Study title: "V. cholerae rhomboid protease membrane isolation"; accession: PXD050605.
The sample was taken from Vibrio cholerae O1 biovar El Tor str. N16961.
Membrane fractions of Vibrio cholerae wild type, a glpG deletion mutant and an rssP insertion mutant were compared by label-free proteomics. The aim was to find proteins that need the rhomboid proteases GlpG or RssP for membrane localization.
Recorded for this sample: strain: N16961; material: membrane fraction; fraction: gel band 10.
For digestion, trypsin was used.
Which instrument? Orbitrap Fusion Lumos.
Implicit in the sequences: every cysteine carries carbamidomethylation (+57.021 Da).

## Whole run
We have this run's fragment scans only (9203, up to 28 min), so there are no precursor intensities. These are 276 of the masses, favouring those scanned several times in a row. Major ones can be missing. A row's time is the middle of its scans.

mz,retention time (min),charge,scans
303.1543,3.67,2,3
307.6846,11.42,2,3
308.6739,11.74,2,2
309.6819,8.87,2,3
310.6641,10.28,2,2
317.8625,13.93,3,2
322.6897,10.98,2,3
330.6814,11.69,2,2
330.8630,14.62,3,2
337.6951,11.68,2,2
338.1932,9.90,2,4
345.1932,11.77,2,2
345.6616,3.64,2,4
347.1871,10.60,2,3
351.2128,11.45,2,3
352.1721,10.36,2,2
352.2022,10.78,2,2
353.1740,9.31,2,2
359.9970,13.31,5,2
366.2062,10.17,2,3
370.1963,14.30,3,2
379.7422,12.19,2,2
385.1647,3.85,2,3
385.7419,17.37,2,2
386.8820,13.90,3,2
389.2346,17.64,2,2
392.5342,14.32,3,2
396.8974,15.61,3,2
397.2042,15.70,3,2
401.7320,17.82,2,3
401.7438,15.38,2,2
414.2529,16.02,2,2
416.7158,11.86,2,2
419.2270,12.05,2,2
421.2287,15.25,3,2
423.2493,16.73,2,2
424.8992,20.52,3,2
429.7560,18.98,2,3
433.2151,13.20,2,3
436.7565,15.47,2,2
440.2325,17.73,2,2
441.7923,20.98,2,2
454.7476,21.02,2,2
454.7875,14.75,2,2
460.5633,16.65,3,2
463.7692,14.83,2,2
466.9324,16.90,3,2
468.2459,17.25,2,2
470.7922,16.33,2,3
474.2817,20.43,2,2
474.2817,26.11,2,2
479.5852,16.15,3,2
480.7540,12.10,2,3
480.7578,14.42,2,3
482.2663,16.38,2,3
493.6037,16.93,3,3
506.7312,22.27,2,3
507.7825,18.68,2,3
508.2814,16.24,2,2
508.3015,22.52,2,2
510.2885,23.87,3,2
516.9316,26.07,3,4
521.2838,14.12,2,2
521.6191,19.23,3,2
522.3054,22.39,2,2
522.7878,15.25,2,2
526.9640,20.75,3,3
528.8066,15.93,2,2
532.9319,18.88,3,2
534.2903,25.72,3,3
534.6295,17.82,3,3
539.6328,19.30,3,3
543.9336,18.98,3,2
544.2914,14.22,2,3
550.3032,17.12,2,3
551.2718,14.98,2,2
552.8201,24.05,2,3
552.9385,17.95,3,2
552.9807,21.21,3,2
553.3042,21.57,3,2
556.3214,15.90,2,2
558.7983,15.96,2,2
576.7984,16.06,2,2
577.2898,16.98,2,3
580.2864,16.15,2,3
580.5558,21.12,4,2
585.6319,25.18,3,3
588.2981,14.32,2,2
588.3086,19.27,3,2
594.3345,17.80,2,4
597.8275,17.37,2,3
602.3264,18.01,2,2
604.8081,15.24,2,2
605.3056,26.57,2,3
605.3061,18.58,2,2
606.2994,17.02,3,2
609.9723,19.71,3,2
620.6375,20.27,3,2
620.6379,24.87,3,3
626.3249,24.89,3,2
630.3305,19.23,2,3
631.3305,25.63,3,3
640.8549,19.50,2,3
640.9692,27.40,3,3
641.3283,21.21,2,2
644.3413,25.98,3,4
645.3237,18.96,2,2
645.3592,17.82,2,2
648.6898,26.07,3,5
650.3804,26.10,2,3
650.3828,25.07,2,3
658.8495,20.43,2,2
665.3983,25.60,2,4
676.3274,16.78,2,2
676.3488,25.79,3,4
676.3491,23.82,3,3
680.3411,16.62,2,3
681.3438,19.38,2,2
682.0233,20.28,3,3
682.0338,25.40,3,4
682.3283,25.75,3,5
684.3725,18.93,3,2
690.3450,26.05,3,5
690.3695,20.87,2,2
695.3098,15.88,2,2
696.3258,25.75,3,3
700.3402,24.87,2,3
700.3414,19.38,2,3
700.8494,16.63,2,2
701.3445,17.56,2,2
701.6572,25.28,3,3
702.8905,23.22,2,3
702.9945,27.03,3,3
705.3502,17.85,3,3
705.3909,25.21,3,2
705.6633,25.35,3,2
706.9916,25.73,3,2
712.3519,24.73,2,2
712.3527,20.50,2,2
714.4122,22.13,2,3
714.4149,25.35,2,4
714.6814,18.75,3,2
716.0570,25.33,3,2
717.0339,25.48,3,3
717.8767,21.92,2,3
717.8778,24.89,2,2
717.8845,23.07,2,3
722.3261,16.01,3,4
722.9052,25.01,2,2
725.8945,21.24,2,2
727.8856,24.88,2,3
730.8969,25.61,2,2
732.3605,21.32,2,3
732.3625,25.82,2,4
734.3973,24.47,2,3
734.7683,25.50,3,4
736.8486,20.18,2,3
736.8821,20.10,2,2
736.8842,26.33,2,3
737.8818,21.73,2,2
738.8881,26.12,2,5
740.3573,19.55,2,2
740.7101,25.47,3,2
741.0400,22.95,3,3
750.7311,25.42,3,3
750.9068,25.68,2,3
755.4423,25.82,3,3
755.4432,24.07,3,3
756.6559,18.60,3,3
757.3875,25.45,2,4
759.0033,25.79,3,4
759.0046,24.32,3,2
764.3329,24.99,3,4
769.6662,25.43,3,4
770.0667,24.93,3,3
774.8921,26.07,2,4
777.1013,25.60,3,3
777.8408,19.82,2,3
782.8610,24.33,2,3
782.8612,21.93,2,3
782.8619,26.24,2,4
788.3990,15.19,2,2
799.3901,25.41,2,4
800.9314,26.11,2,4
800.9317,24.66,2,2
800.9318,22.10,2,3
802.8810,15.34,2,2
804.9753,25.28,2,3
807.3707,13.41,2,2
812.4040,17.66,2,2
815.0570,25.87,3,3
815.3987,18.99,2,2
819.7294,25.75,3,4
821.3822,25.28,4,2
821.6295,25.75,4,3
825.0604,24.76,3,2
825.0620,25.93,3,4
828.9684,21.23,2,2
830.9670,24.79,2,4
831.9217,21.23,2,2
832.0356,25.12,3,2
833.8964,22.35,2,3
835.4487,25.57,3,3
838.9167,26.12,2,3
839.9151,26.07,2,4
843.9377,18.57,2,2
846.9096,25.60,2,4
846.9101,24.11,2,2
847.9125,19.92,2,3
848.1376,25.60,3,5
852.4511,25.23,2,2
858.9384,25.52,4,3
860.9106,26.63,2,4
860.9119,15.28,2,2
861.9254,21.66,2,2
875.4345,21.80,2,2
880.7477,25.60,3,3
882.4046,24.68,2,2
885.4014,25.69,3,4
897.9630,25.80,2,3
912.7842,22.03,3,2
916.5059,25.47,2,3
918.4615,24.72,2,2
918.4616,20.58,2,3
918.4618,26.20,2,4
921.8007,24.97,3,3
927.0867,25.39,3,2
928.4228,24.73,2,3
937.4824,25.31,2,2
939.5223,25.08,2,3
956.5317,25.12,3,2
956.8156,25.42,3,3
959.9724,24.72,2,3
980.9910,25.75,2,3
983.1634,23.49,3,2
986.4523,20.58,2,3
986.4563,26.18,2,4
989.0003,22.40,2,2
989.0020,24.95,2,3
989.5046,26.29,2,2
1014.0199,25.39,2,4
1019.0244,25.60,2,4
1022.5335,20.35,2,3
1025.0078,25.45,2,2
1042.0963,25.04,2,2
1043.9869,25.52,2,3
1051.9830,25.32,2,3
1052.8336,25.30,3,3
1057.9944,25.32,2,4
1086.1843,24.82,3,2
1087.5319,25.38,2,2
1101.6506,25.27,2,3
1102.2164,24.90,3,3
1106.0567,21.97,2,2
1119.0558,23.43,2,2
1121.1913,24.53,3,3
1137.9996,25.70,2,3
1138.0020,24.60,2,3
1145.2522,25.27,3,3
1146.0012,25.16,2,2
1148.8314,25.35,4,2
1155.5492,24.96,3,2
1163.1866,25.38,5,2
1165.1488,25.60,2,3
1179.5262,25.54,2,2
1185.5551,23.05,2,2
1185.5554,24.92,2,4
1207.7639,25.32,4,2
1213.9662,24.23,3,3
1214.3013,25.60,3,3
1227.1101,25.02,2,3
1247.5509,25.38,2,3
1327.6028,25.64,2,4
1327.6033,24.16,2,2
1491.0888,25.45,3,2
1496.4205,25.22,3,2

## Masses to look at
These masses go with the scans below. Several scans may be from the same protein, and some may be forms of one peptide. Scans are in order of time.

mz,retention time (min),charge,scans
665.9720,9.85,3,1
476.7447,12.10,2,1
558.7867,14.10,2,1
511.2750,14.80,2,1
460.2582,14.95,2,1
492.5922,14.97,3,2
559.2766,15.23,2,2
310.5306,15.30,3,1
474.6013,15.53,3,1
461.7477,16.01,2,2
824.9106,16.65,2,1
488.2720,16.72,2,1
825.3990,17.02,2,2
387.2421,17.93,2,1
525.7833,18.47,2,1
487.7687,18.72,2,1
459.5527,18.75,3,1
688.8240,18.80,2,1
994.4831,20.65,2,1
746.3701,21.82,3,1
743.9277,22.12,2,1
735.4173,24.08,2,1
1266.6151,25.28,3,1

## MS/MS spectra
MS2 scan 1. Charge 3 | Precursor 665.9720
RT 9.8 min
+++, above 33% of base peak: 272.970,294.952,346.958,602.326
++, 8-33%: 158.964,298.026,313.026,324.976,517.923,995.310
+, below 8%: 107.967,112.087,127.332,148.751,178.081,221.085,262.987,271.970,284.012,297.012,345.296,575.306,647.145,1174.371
Matched peaks: no assignments
Interpretation: not identified

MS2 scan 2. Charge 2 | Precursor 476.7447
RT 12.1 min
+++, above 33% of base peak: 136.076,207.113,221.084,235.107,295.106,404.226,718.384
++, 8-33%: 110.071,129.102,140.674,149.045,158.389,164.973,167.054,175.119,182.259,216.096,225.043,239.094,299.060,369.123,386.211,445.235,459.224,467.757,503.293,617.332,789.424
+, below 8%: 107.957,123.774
Matched peaks:
175.119  y_1
404.226  y_3
503.293  y_4
617.332  y_5
718.384  y_6
789.424  y_7
235.107  b_2
386.211  y_3-H2O
207.113  a_2
216.096  int TN
136.076  immonium Y
Interpretation: YATNVTQR, probability 99%

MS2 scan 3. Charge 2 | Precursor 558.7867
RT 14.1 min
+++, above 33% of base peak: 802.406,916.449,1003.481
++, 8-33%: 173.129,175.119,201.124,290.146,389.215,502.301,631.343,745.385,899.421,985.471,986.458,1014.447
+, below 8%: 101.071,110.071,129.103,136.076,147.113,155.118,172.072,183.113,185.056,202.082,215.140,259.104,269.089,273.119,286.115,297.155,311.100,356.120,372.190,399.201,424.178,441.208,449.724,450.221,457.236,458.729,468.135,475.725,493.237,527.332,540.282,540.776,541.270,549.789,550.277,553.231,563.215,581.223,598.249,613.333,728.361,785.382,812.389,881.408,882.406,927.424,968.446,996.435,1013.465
Matched peaks:
175.119  y_1
290.146  y_2
389.215  y_3
502.301  y_4
631.343  y_5
745.385  y_6
802.406  y_7
916.449  y_8
458.729  y_8++
1003.481  y_9
201.124  b_2
372.190  b_4
728.361  b_7
273.119  y_2-NH3
613.333  y_5-H2O
785.382  y_7-NH3
899.421  y_8-NH3
449.724  y_8-H2O++
985.471  y_9-H2O
986.458  y_9-NH3
493.237  y_9-H2O++
183.113  b_2-H2O
297.155  b_3-H2O
598.249  b_6-NH3
173.129  a_2
550.277  precursor-NH3++
172.072  int NG
202.082  int SN
259.104  int SNG
286.115  int NGN
Interpretation: ISNGNELVDR, probability 99%

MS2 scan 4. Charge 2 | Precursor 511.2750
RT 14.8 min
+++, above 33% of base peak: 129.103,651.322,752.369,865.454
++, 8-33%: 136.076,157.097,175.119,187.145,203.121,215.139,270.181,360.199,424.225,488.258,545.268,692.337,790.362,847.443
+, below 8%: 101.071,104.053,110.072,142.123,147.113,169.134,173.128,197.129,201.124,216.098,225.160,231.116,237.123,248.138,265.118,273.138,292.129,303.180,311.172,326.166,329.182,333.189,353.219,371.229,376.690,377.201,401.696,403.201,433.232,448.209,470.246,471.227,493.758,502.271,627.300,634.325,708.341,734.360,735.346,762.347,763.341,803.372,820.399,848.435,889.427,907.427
Matched peaks:
175.119  y_1
303.180  y_2
360.199  y_3
488.258  y_4
651.322  y_5
326.166  y_5++
752.369  y_6
376.690  y_6++
865.454  y_7
433.232  y_7++
157.097  b_2
270.181  b_3
371.229  b_4
470.246  y_4-H2O
471.227  y_4-NH3
734.360  y_6-H2O
735.346  y_6-NH3
424.225  y_7-H2O++
353.219  b_4-H2O
129.103  a_2
502.271  precursor-H2O++
187.145  int LT-CO
197.129  int LT-H2O
215.139  int LT
237.123  int TY-CO
265.118  int TY
292.129  int YQ
101.071  immonium Q
136.076  immonium Y
Interpretation: GVLTYQGQR, probability 99%
Probably mixed in: LSQFPDSAR [z=2] - b_2 201.124, b_3 329.182, y_3 333.189, y_5 545.268, y_6 692.337, y_7 820.399, y_8 907.427

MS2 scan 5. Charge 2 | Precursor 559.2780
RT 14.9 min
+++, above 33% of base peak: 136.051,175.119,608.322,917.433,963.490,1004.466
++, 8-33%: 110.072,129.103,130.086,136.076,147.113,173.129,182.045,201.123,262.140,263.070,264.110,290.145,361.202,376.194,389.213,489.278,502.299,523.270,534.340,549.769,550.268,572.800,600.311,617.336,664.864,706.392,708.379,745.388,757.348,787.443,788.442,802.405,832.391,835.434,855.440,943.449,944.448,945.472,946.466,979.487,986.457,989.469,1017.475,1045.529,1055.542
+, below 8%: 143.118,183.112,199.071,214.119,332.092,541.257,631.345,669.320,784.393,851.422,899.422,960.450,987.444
Against scan 3, the neutral mass is about 0.98 Da heavier. Shared peaks include that scan's b_2, y_1, y_2, y_3, y_4, y_5, y_6 and y_7. Moved by the same mass: scan 3's y_8 to 917.433, y_9 to 1004.466.
Matched peaks:
175.119  y_1
290.145  y_2
389.213  y_3
502.299  y_4
631.345  y_5
745.388  y_6
802.405  y_7
917.433  y_8
1004.466  y_9
201.123  b_2
784.393  y_7-H2O
899.422  y_8-H2O
986.457  y_9-H2O
987.444  y_9-NH3
183.112  b_2-H2O
173.129  a_2
550.268  precursor-H2O++
Interpretation: ISN[+0.9840]GNELVDR, probability 99%

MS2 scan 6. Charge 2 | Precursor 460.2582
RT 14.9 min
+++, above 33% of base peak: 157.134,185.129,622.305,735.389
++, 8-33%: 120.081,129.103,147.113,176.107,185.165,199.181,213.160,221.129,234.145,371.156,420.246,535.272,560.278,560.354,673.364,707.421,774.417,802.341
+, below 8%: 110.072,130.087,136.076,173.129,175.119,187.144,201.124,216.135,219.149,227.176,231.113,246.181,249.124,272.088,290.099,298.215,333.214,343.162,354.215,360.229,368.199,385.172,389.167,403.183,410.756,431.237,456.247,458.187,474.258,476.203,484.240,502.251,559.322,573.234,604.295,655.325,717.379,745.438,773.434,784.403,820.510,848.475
Matched peaks:
147.113  y_1
234.145  y_2
333.214  y_3
420.246  y_4
535.272  y_5
622.305  y_6
735.389  y_7
368.199  y_7++
848.475  y_8
185.129  b_2
298.215  b_3
129.103  y_1-H2O
130.087  y_1-NH3
216.135  y_2-H2O
604.295  y_6-H2O
717.379  y_7-H2O
157.134  a_2
173.129  int IS-CO
199.181  int LI-CO
201.124  int IS
227.176  int LI
272.088  int SDS-H2O
290.099  int SDS
389.167  int SDSV
403.183  int ISDS
Interpretation: ALISDSVSK, probability 99%
Probably mixed in: FTLEQQR [z=2] - y_1 175.119, b_2 249.124, y_3 431.237, y_4 560.278, y_5 673.364, y_6 774.417

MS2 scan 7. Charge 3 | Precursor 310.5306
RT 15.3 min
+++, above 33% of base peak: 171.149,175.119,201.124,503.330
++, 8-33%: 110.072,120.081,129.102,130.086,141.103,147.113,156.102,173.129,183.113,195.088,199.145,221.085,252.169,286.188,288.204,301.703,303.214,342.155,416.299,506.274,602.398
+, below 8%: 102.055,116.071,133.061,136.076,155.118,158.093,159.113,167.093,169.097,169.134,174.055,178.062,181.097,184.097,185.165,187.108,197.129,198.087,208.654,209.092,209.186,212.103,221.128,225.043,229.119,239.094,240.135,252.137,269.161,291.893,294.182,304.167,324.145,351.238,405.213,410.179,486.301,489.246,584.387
Matched peaks:
175.119  y_1
303.214  y_2
416.299  y_3
208.654  y_3++
503.330  y_4
252.169  y_4++
602.398  y_5
301.703  y_5++
351.238  y_6++
229.119  b_2
158.093  y_1-NH3
286.188  y_2-NH3
486.301  y_4-NH3
584.387  y_5-H2O
201.124  a_2
159.113  int VS-CO
169.097  int VS-H2O
171.149  int VV-CO
187.108  int VS
199.145  int VV
Interpretation: DIVVSIKR, probability 99%

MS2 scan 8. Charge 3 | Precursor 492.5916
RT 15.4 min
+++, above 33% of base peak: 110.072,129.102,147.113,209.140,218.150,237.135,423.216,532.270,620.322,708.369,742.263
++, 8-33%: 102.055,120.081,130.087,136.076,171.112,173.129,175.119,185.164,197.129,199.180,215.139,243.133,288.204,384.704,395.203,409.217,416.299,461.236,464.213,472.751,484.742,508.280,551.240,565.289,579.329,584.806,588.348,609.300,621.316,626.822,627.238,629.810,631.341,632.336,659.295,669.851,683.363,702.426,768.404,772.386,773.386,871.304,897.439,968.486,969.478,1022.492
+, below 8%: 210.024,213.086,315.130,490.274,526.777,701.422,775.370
Matched peaks:
147.113  y_1
218.150  y_2
461.236  y_4
532.270  y_5
631.341  y_6
768.404  y_7
384.704  y_7++
897.439  y_8
968.486  y_9
484.742  y_9++
584.806  y_11++
620.322  y_12++
669.851  y_13++
237.135  b_2
395.203  b_4
508.280  b_5
579.329  b_6
708.369  b_7
423.216  b_8++
472.751  b_9++
565.289  b_11++
629.810  b_12++
129.102  y_1-H2O
130.087  y_1-NH3
490.274  b_5-H2O
209.140  a_2
171.112  int VA
315.130  int ANE
102.055  immonium E
110.072  immonium H
Interpretation: HVASIAEHVANEAK, probability 99%

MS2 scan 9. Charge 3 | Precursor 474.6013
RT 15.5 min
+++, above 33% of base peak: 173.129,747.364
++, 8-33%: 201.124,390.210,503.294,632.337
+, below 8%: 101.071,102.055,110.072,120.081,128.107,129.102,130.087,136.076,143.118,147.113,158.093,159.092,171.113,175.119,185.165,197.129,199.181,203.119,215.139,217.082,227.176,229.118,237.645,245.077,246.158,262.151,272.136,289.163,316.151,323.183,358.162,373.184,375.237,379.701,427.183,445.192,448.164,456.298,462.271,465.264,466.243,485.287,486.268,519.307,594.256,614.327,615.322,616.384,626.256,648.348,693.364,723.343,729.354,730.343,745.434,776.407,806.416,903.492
Matched peaks:
175.119  y_1
262.151  y_2
375.237  y_3
503.294  y_4
616.384  y_5
903.492  y_8
323.183  b_3
519.307  b_5
806.416  b_8
158.093  y_1-NH3
485.287  y_4-H2O
486.268  y_4-NH3
101.071  immonium Q
102.055  immonium E
110.072  immonium H
Interpretation: KGHPVSAELQLSR, probability 90%
Probably mixed in: SLDELTNR [z=2] - b_2 201.124, y_2 289.163, b_3 316.151, y_3 390.210, b_4 445.192, y_5 632.337, y_6 747.364

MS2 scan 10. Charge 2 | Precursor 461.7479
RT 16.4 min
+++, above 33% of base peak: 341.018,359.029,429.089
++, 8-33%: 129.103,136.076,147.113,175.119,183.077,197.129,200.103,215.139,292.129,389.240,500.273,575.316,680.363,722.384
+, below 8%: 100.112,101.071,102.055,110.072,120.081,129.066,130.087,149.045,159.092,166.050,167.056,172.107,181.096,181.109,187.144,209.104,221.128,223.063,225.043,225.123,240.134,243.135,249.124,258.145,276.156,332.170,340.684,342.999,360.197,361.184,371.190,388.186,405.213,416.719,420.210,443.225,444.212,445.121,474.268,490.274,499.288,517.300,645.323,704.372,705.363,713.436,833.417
Matched peaks:
147.113  y_1
276.156  y_2
389.240  y_3
517.300  y_4
680.363  y_5
340.684  y_5++
243.135  b_2
129.103  y_1-H2O
130.087  y_1-NH3
258.145  y_2-H2O
499.288  y_4-H2O
500.273  y_4-NH3
332.170  y_5-NH3++
225.123  b_2-H2O
388.186  b_3-H2O
102.055  a_1
215.139  a_2
371.190  int QLE
405.213  int LYQ
101.071  immonium Q
136.076  immonium Y
Interpretation: ELYQLEK, probability 90%

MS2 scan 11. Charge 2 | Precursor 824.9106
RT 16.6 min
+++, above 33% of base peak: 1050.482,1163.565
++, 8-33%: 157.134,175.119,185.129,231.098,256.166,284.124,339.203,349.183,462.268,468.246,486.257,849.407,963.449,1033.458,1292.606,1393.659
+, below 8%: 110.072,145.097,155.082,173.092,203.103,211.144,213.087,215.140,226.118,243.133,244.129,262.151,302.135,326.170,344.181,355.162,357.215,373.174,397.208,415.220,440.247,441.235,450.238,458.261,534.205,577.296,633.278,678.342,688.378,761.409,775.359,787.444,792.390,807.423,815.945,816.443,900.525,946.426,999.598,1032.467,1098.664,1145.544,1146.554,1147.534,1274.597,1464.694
Matched peaks:
175.119  y_1
262.151  y_2
349.183  y_3
462.268  y_4
577.296  y_5
678.342  y_6
792.390  y_7
849.407  y_8
963.449  y_9
1050.482  y_10
1163.565  y_11
1292.606  y_12
1393.659  y_13
1464.694  y_14
185.129  b_2
256.166  b_3
357.215  b_4
486.257  b_5
775.359  y_7-NH3
946.426  y_9-NH3
1032.467  y_10-H2O
1033.458  y_10-NH3
1274.597  y_12-H2O
339.203  b_4-H2O
468.246  b_5-H2O
157.134  a_2
458.261  a_5
145.097  int AT-CO
155.082  int AT-H2O
173.092  int AT
203.103  int TE-CO
213.087  int TE-H2O
215.140  int EI-CO
226.118  int AAT-H2O
231.098  int TE
243.133  int EI
244.129  int AAT
284.124  int ATE-H2O
302.135  int ATE
326.170  int TEI-H2O
344.181  int TEI
373.174  int AATE
415.220  int ATEI
Interpretation: LAATEISNGNTDLSSR, probability 99%

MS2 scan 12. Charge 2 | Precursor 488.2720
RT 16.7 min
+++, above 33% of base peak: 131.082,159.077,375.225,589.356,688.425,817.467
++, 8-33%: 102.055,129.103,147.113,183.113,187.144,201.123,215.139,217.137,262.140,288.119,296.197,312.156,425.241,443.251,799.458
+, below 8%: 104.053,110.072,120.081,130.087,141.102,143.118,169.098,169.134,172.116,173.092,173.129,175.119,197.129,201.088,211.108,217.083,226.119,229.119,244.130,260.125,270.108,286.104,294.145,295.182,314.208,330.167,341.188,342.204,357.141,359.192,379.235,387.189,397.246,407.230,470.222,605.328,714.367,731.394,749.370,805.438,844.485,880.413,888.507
Matched peaks:
147.113  y_1
262.140  y_2
375.225  y_3
589.356  y_5
295.182  y_5++
688.425  y_6
817.467  y_7
888.507  y_8
159.077  b_2
288.119  b_3
387.189  b_4
129.103  y_1-H2O
130.087  y_1-NH3
244.130  y_2-H2O
799.458  y_7-H2O
270.108  b_3-H2O
470.222  b_5-H2O
131.082  a_2
260.125  a_3
359.192  a_4
173.092  int AE-CO
173.129  int VT-CO
183.113  int VT-H2O
187.144  int TI-CO
197.129  int TI-H2O
201.088  int AE
201.123  int VT
211.108  int EV-H2O
215.139  int TI
229.119  int EV
296.197  int VTI-H2O
312.156  int EVT-H2O
314.208  int VTI
330.167  int EVT
342.204  int ILD
443.251  int EVTI
102.055  immonium E
Interpretation: SAEVTILDK, probability 99%

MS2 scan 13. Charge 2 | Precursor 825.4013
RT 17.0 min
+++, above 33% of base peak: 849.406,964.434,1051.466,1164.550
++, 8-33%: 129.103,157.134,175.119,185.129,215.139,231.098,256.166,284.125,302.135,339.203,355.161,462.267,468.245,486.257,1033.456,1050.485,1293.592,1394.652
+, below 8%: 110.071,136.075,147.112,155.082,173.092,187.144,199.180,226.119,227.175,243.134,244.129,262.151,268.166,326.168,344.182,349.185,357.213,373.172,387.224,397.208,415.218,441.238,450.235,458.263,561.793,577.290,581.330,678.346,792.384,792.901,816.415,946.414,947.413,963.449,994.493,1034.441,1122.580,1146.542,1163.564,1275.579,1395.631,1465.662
Compared with scan 11, this peptide measures about 0.98 Da heavier. Recurring here: that scan's y_1, y_2, y_3, y_4, y_5, y_6, y_7 and y_8. Moved by the same mass: that scan's y_9 to 964.434, y_10 to 1051.466, y_11 to 1164.550, y_12 to 1293.592, y_13 to 1394.652.
Matched peaks:
175.119  y_1
262.151  y_2
349.185  y_3
462.267  y_4
577.290  y_5
678.346  y_6
792.384  y_7
849.406  y_8
964.434  y_9
1051.466  y_10
1164.550  y_11
1293.592  y_12
1394.652  y_13
185.129  b_2
256.166  b_3
357.213  b_4
486.257  b_5
946.414  y_9-H2O
947.413  y_9-NH3
1033.456  y_10-H2O
1034.441  y_10-NH3
1146.542  y_11-H2O
1275.579  y_12-H2O
339.203  b_4-H2O
468.245  b_5-H2O
581.330  b_6-H2O
157.134  a_2
458.263  a_5
155.082  int AT-H2O
173.092  int AT
215.139  int EI-CO
226.119  int AAT-H2O
231.098  int TE
243.134  int EI
244.129  int AAT
284.125  int ATE-H2O
302.135  int ATE
326.168  int TEI-H2O
344.182  int TEI
373.172  int AATE
415.218  int ATEI
Interpretation: LAATEISN[+0.9840]GNTDLSSR, probability 99%

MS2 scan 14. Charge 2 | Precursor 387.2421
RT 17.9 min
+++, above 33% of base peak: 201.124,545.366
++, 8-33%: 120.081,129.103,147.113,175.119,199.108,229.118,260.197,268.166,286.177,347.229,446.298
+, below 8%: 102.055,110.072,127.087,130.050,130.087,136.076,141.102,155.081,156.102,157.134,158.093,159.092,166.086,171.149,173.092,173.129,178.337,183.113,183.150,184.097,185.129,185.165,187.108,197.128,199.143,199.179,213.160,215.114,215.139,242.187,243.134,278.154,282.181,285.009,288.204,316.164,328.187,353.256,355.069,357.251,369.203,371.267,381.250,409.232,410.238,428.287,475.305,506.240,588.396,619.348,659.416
Against scan 7, the neutral mass is about 156.10 Da lighter. The peaks in common include scan 7's b_2. Shifted by that mass: scan 7's y_2 to 147.113 (y_1 here), y_3 to 260.197 (y_2 here), y_4 to 347.229 (y_3 here), y_5 to 446.298 (y_4 here).
Matched peaks:
147.113  y_1
260.197  y_2
347.229  y_3
446.298  y_4
545.366  y_5
229.118  b_2
328.187  b_3
129.103  y_1-H2O
130.087  y_1-NH3
242.187  y_2-H2O
428.287  y_4-H2O
215.139  y_4-NH3++
201.124  a_2
171.149  int VV-CO
185.165  int IV-CO
187.108  int VS
199.143  int VV
213.160  int IV
268.166  int VVS-H2O
286.177  int VVS
Interpretation: DIVVSIK, probability 98%

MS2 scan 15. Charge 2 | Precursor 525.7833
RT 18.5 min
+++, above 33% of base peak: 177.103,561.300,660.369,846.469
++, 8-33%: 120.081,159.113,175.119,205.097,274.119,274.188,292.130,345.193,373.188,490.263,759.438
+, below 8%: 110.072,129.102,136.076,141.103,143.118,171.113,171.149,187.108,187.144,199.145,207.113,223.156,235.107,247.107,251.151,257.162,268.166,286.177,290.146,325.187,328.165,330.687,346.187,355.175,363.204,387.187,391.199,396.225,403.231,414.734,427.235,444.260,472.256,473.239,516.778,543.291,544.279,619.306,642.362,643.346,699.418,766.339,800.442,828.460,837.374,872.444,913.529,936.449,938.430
Matched peaks:
175.119  y_1
274.188  y_2
403.231  y_3
660.369  y_6
330.687  y_6++
759.438  y_7
846.469  y_8
205.097  b_2
292.130  b_3
391.199  b_4
490.263  b_5
561.300  b_6
257.162  y_2-NH3
473.239  y_4-NH3
544.279  y_5-NH3
642.362  y_6-H2O
643.346  y_6-NH3
828.460  y_8-H2O
414.734  y_8-H2O++
274.119  b_3-H2O
373.188  b_4-H2O
472.256  b_5-H2O
543.291  b_6-H2O
177.103  a_2
363.204  a_4
516.778  precursor-H2O++
143.118  int VA-CO
159.113  int SV-CO
171.113  int VA
171.149  int VV-CO
187.108  int SV
199.145  int VV
207.113  int FS-CO
235.107  int FS
268.166  int SVV-H2O
286.177  int SVV
387.187  int VASE
120.081  immonium F
Interpretation: GFSVVASEVR, probability 99%

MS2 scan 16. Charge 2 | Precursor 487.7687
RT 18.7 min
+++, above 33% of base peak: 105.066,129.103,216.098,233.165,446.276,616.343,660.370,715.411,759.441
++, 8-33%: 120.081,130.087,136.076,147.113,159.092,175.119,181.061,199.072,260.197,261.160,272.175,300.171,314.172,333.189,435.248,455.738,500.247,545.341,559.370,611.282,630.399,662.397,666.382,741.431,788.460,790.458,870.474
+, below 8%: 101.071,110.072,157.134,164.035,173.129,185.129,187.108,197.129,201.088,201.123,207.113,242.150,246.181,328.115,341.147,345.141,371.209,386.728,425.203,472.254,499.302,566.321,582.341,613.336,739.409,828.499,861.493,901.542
Matched peaks:
147.113  y_1
260.197  y_2
446.276  y_3
630.399  y_5
759.441  y_6
216.098  b_2
345.141  b_3
129.103  y_1-H2O
130.087  y_1-NH3
741.431  y_6-H2O
870.474  y_7-NH3
435.248  y_7-H2O++
199.072  b_2-NH3
328.115  b_3-NH3
314.172  int EAI
371.209  int AIW
500.247  int EAIW
101.071  immonium Q
159.092  immonium W
Interpretation: SQEAIWIK, probability 99%
Probably mixed in: KSLTEIKDVLASR [z=3] - y_1 175.119, y_3 333.189, y_5 545.341, y_6 660.370, y_7 788.460, y_8 901.542

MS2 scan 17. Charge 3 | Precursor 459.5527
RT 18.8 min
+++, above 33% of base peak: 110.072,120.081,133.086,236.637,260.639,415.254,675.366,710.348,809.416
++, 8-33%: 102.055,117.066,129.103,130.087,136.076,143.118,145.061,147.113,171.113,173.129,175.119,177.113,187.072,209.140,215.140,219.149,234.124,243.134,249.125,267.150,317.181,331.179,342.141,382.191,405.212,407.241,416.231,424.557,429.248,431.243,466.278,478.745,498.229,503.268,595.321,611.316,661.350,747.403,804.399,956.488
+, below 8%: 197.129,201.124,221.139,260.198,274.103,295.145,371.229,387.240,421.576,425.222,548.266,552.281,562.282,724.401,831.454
Matched peaks:
175.119  y_1
466.278  y_3
595.321  y_4
710.348  y_5
809.416  y_6
405.212  y_6++
956.488  y_7
478.745  y_7++
552.281  y_8++
145.061  b_2
274.103  b_3
117.066  a_2
102.055  immonium E
120.081  immonium F
136.076  immonium Y
Interpretation: SGEFFVDEYKR, probability 99%

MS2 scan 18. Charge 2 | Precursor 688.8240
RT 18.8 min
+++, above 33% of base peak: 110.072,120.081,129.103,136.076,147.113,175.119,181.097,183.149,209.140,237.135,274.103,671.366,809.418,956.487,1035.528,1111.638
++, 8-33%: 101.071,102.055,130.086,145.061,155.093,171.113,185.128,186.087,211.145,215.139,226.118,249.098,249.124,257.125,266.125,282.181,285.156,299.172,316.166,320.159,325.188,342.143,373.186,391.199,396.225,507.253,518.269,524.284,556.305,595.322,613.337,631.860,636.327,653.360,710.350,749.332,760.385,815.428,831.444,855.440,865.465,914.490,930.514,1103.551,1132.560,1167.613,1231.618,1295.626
Same neutral mass as scan 17, at another charge and at about the same time. The peaks in common include that scan's b_2, b_3, y_1, y_4, y_5, y_6 and y_7.
Matched peaks:
175.119  y_1
595.322  y_4
710.350  y_5
809.418  y_6
956.487  y_7
1103.551  y_8
145.061  b_2
274.103  b_3
102.055  immonium E
120.081  immonium F
136.076  immonium Y
Interpretation: SGEFFVDEYKR, probability 90%

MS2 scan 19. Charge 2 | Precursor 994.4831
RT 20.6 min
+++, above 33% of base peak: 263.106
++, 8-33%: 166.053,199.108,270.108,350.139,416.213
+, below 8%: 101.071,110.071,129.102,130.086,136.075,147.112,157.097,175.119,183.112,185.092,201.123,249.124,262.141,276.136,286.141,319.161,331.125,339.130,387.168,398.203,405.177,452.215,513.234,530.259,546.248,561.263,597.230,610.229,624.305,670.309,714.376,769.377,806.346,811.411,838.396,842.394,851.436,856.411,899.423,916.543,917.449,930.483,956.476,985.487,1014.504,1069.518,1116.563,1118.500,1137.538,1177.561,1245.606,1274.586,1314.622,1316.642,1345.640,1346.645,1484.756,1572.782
Matched peaks:
147.112  y_1
262.141  y_2
319.161  y_3
416.213  y_4
530.259  y_5
714.376  y_7
851.436  y_8
1014.504  y_9
1177.561  y_10
1314.622  y_11
1484.756  y_13
405.177  b_3
561.263  b_5
811.411  b_7
1137.538  b_9
1274.586  b_10
1345.640  b_11
1572.782  b_13
129.102  y_1-H2O
130.086  y_1-NH3
398.203  y_4-H2O
513.234  y_5-NH3
387.168  b_3-H2O
956.476  b_8-H2O
249.124  a_2
985.487  precursor-H2O++
270.108  int PGD
101.071  immonium Q
110.071  immonium H
136.075  immonium Y
1346.645  b_11 isotope
Interpretation: EFQVGIHYYHALNPGDK, probability 99%

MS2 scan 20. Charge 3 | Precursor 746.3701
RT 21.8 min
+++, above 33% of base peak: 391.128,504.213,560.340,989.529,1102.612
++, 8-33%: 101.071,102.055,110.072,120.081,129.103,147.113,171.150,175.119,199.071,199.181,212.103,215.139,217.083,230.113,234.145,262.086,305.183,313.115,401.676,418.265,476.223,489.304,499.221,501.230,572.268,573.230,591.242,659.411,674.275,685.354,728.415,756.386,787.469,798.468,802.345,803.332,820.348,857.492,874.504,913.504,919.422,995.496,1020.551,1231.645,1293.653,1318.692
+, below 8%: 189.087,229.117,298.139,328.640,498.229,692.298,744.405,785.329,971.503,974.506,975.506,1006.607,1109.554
Matched peaks: no assignments
Interpretation: no peptide assigned

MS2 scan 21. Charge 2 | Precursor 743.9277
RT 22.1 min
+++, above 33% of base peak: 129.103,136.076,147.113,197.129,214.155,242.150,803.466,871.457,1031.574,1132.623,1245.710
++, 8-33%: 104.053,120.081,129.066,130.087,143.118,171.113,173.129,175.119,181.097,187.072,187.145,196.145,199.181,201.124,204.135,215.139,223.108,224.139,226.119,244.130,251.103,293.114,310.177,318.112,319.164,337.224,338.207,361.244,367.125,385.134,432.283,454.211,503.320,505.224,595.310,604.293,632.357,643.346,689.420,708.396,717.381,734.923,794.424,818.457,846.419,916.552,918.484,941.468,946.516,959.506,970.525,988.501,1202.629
Matched peaks:
147.113  y_1
361.244  y_3
432.283  y_4
503.320  y_5
689.420  y_7
803.466  y_8
916.552  y_9
1031.574  y_10
1132.623  y_11
1245.710  y_12
242.150  b_2
129.103  y_1-H2O
130.087  y_1-NH3
224.139  b_2-H2O
337.224  b_3-H2O
338.207  b_3-NH3
214.155  a_2
734.923  precursor-H2O++
226.119  int AAT-H2O
244.130  int AAT
Interpretation: QIITDINSVAATIK, probability 99%

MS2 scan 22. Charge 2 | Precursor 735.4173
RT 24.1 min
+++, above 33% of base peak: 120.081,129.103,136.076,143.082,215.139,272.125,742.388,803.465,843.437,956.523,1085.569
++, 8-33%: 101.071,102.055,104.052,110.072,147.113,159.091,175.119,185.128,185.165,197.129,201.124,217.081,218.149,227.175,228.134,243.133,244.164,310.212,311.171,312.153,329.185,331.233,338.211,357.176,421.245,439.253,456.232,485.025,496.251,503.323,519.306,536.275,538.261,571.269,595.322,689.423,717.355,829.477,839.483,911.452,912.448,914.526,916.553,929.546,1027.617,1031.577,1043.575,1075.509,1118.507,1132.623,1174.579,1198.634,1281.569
Relative to scan 21, this peptide measures about 17.02 Da lighter. The peaks in common include that scan's y_1, y_5, y_7, y_8, y_9, y_10 and y_11.
Matched peaks:
147.113  y_1
503.323  y_5
689.423  y_7
803.465  y_8
916.553  y_9
1031.577  y_10
1132.623  y_11
338.211  b_3
439.253  b_4
129.103  y_1-H2O
421.245  b_4-H2O
536.275  b_5-H2O
197.129  a_2
310.212  a_3
329.185  int SVAA
101.071  immonium Q
Interpretation: [-17.0265]-QIITDINSVAATIK, probability 99%
Probably mixed in: RHFEVNAGYVVVAALNELAK [z=3] - y_2 218.149, y_3 331.233, y_8 829.477, b_8 911.452, y_10 1027.617

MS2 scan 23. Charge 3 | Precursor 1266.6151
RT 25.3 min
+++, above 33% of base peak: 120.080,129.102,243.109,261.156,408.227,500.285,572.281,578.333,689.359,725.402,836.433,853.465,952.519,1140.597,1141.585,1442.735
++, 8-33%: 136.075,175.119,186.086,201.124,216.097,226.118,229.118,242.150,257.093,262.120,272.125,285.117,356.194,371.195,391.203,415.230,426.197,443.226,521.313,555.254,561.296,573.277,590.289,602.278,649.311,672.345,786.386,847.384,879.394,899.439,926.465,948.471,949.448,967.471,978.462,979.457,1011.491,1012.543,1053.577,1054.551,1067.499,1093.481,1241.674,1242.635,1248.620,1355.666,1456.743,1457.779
Matched peaks: no assignments
Interpretation: no reliable match

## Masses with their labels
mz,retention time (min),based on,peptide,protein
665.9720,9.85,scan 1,unlabelled,-
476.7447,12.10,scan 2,YATNVTQR,Methyl-accepting chemotaxis protein (Q9KVP3)
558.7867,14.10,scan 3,ISNGNELVDR,Methyl-accepting chemotaxis protein (Q9KVP3)
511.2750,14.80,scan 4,GVLTYQGQR,DUF2500 domain-containing protein (Q9KVK3)
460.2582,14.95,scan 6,ALISDSVSK,Methyl-accepting chemotaxis protein (Q9KVP3)
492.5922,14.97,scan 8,HVASIAEHVANEAK,rsfS
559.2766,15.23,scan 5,ISN[+0.9840]GNELVDR,Methyl-accepting chemotaxis protein (Q9KVP3)
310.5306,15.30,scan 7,DIVVSIKR,Methyl-accepting chemotaxis protein (Q9KVP3)
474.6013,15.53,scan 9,KGHPVSAELQLSR,Methyl-accepting chemotaxis protein (Q9KVP3)
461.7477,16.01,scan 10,ELYQLEK,rsfS
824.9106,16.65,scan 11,LAATEISNGNTDLSSR,Methyl-accepting chemotaxis protein (Q9KVP3)
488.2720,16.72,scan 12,SAEVTILDK,DUF2500 domain-containing protein (Q9KVK3)
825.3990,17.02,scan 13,LAATEISN[+0.9840]GNTDLSSR,Methyl-accepting chemotaxis protein (Q9KVP3)
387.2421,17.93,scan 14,DIVVSIK,Methyl-accepting chemotaxis protein (Q9KVP3)
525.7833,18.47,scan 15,GFSVVASEVR,Methyl-accepting chemotaxis protein (Q9KVP3)
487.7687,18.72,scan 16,SQEAIWIK,Methyl-accepting chemotaxis protein (Q9KVP3)
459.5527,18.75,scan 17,SGEFFVDEYKR,Methyl-accepting chemotaxis protein (Q9KVP3)
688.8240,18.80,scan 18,SGEFFVDEYKR,Methyl-accepting chemotaxis protein (Q9KVP3)
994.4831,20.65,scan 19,EFQVGIHYYHALNPGDK,DUF2500 domain-containing protein (Q9KVK3)
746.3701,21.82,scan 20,unlabelled,-
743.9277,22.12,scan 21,QIITDINSVAATIK,Methyl-accepting chemotaxis protein (Q9KVP3)
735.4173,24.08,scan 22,[-17.0265]-QIITDINSVAATIK,Methyl-accepting chemotaxis protein (Q9KVP3)
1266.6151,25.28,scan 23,unlabelled,-

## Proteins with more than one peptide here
- Scans 2, 3, 5, 6, 7, 9, 11, 13, 14, 15, 16, 17, 18, 21 and 22: 11 peptides of Methyl-accepting chemotaxis protein (VC_0098, Q9KVP3). These scans cover residues 131-151, 252-262, 292-299, 346-375, 476-485, 500-518 and 525-532 of its 659 residues.
- Scans 4, 12 and 19: 3 peptides of DUF2500 domain-containing protein (VC_0140, Q9KVK3). These scans cover residues 37-45 and 76-101 of its 109 residues.
- Scans 8 and 10: 2 peptides of Ribosomal silencing factor RsfS (rsfS, Q9KTF0). These scans cover residues 47-60 and 96-102 of its 105 residues.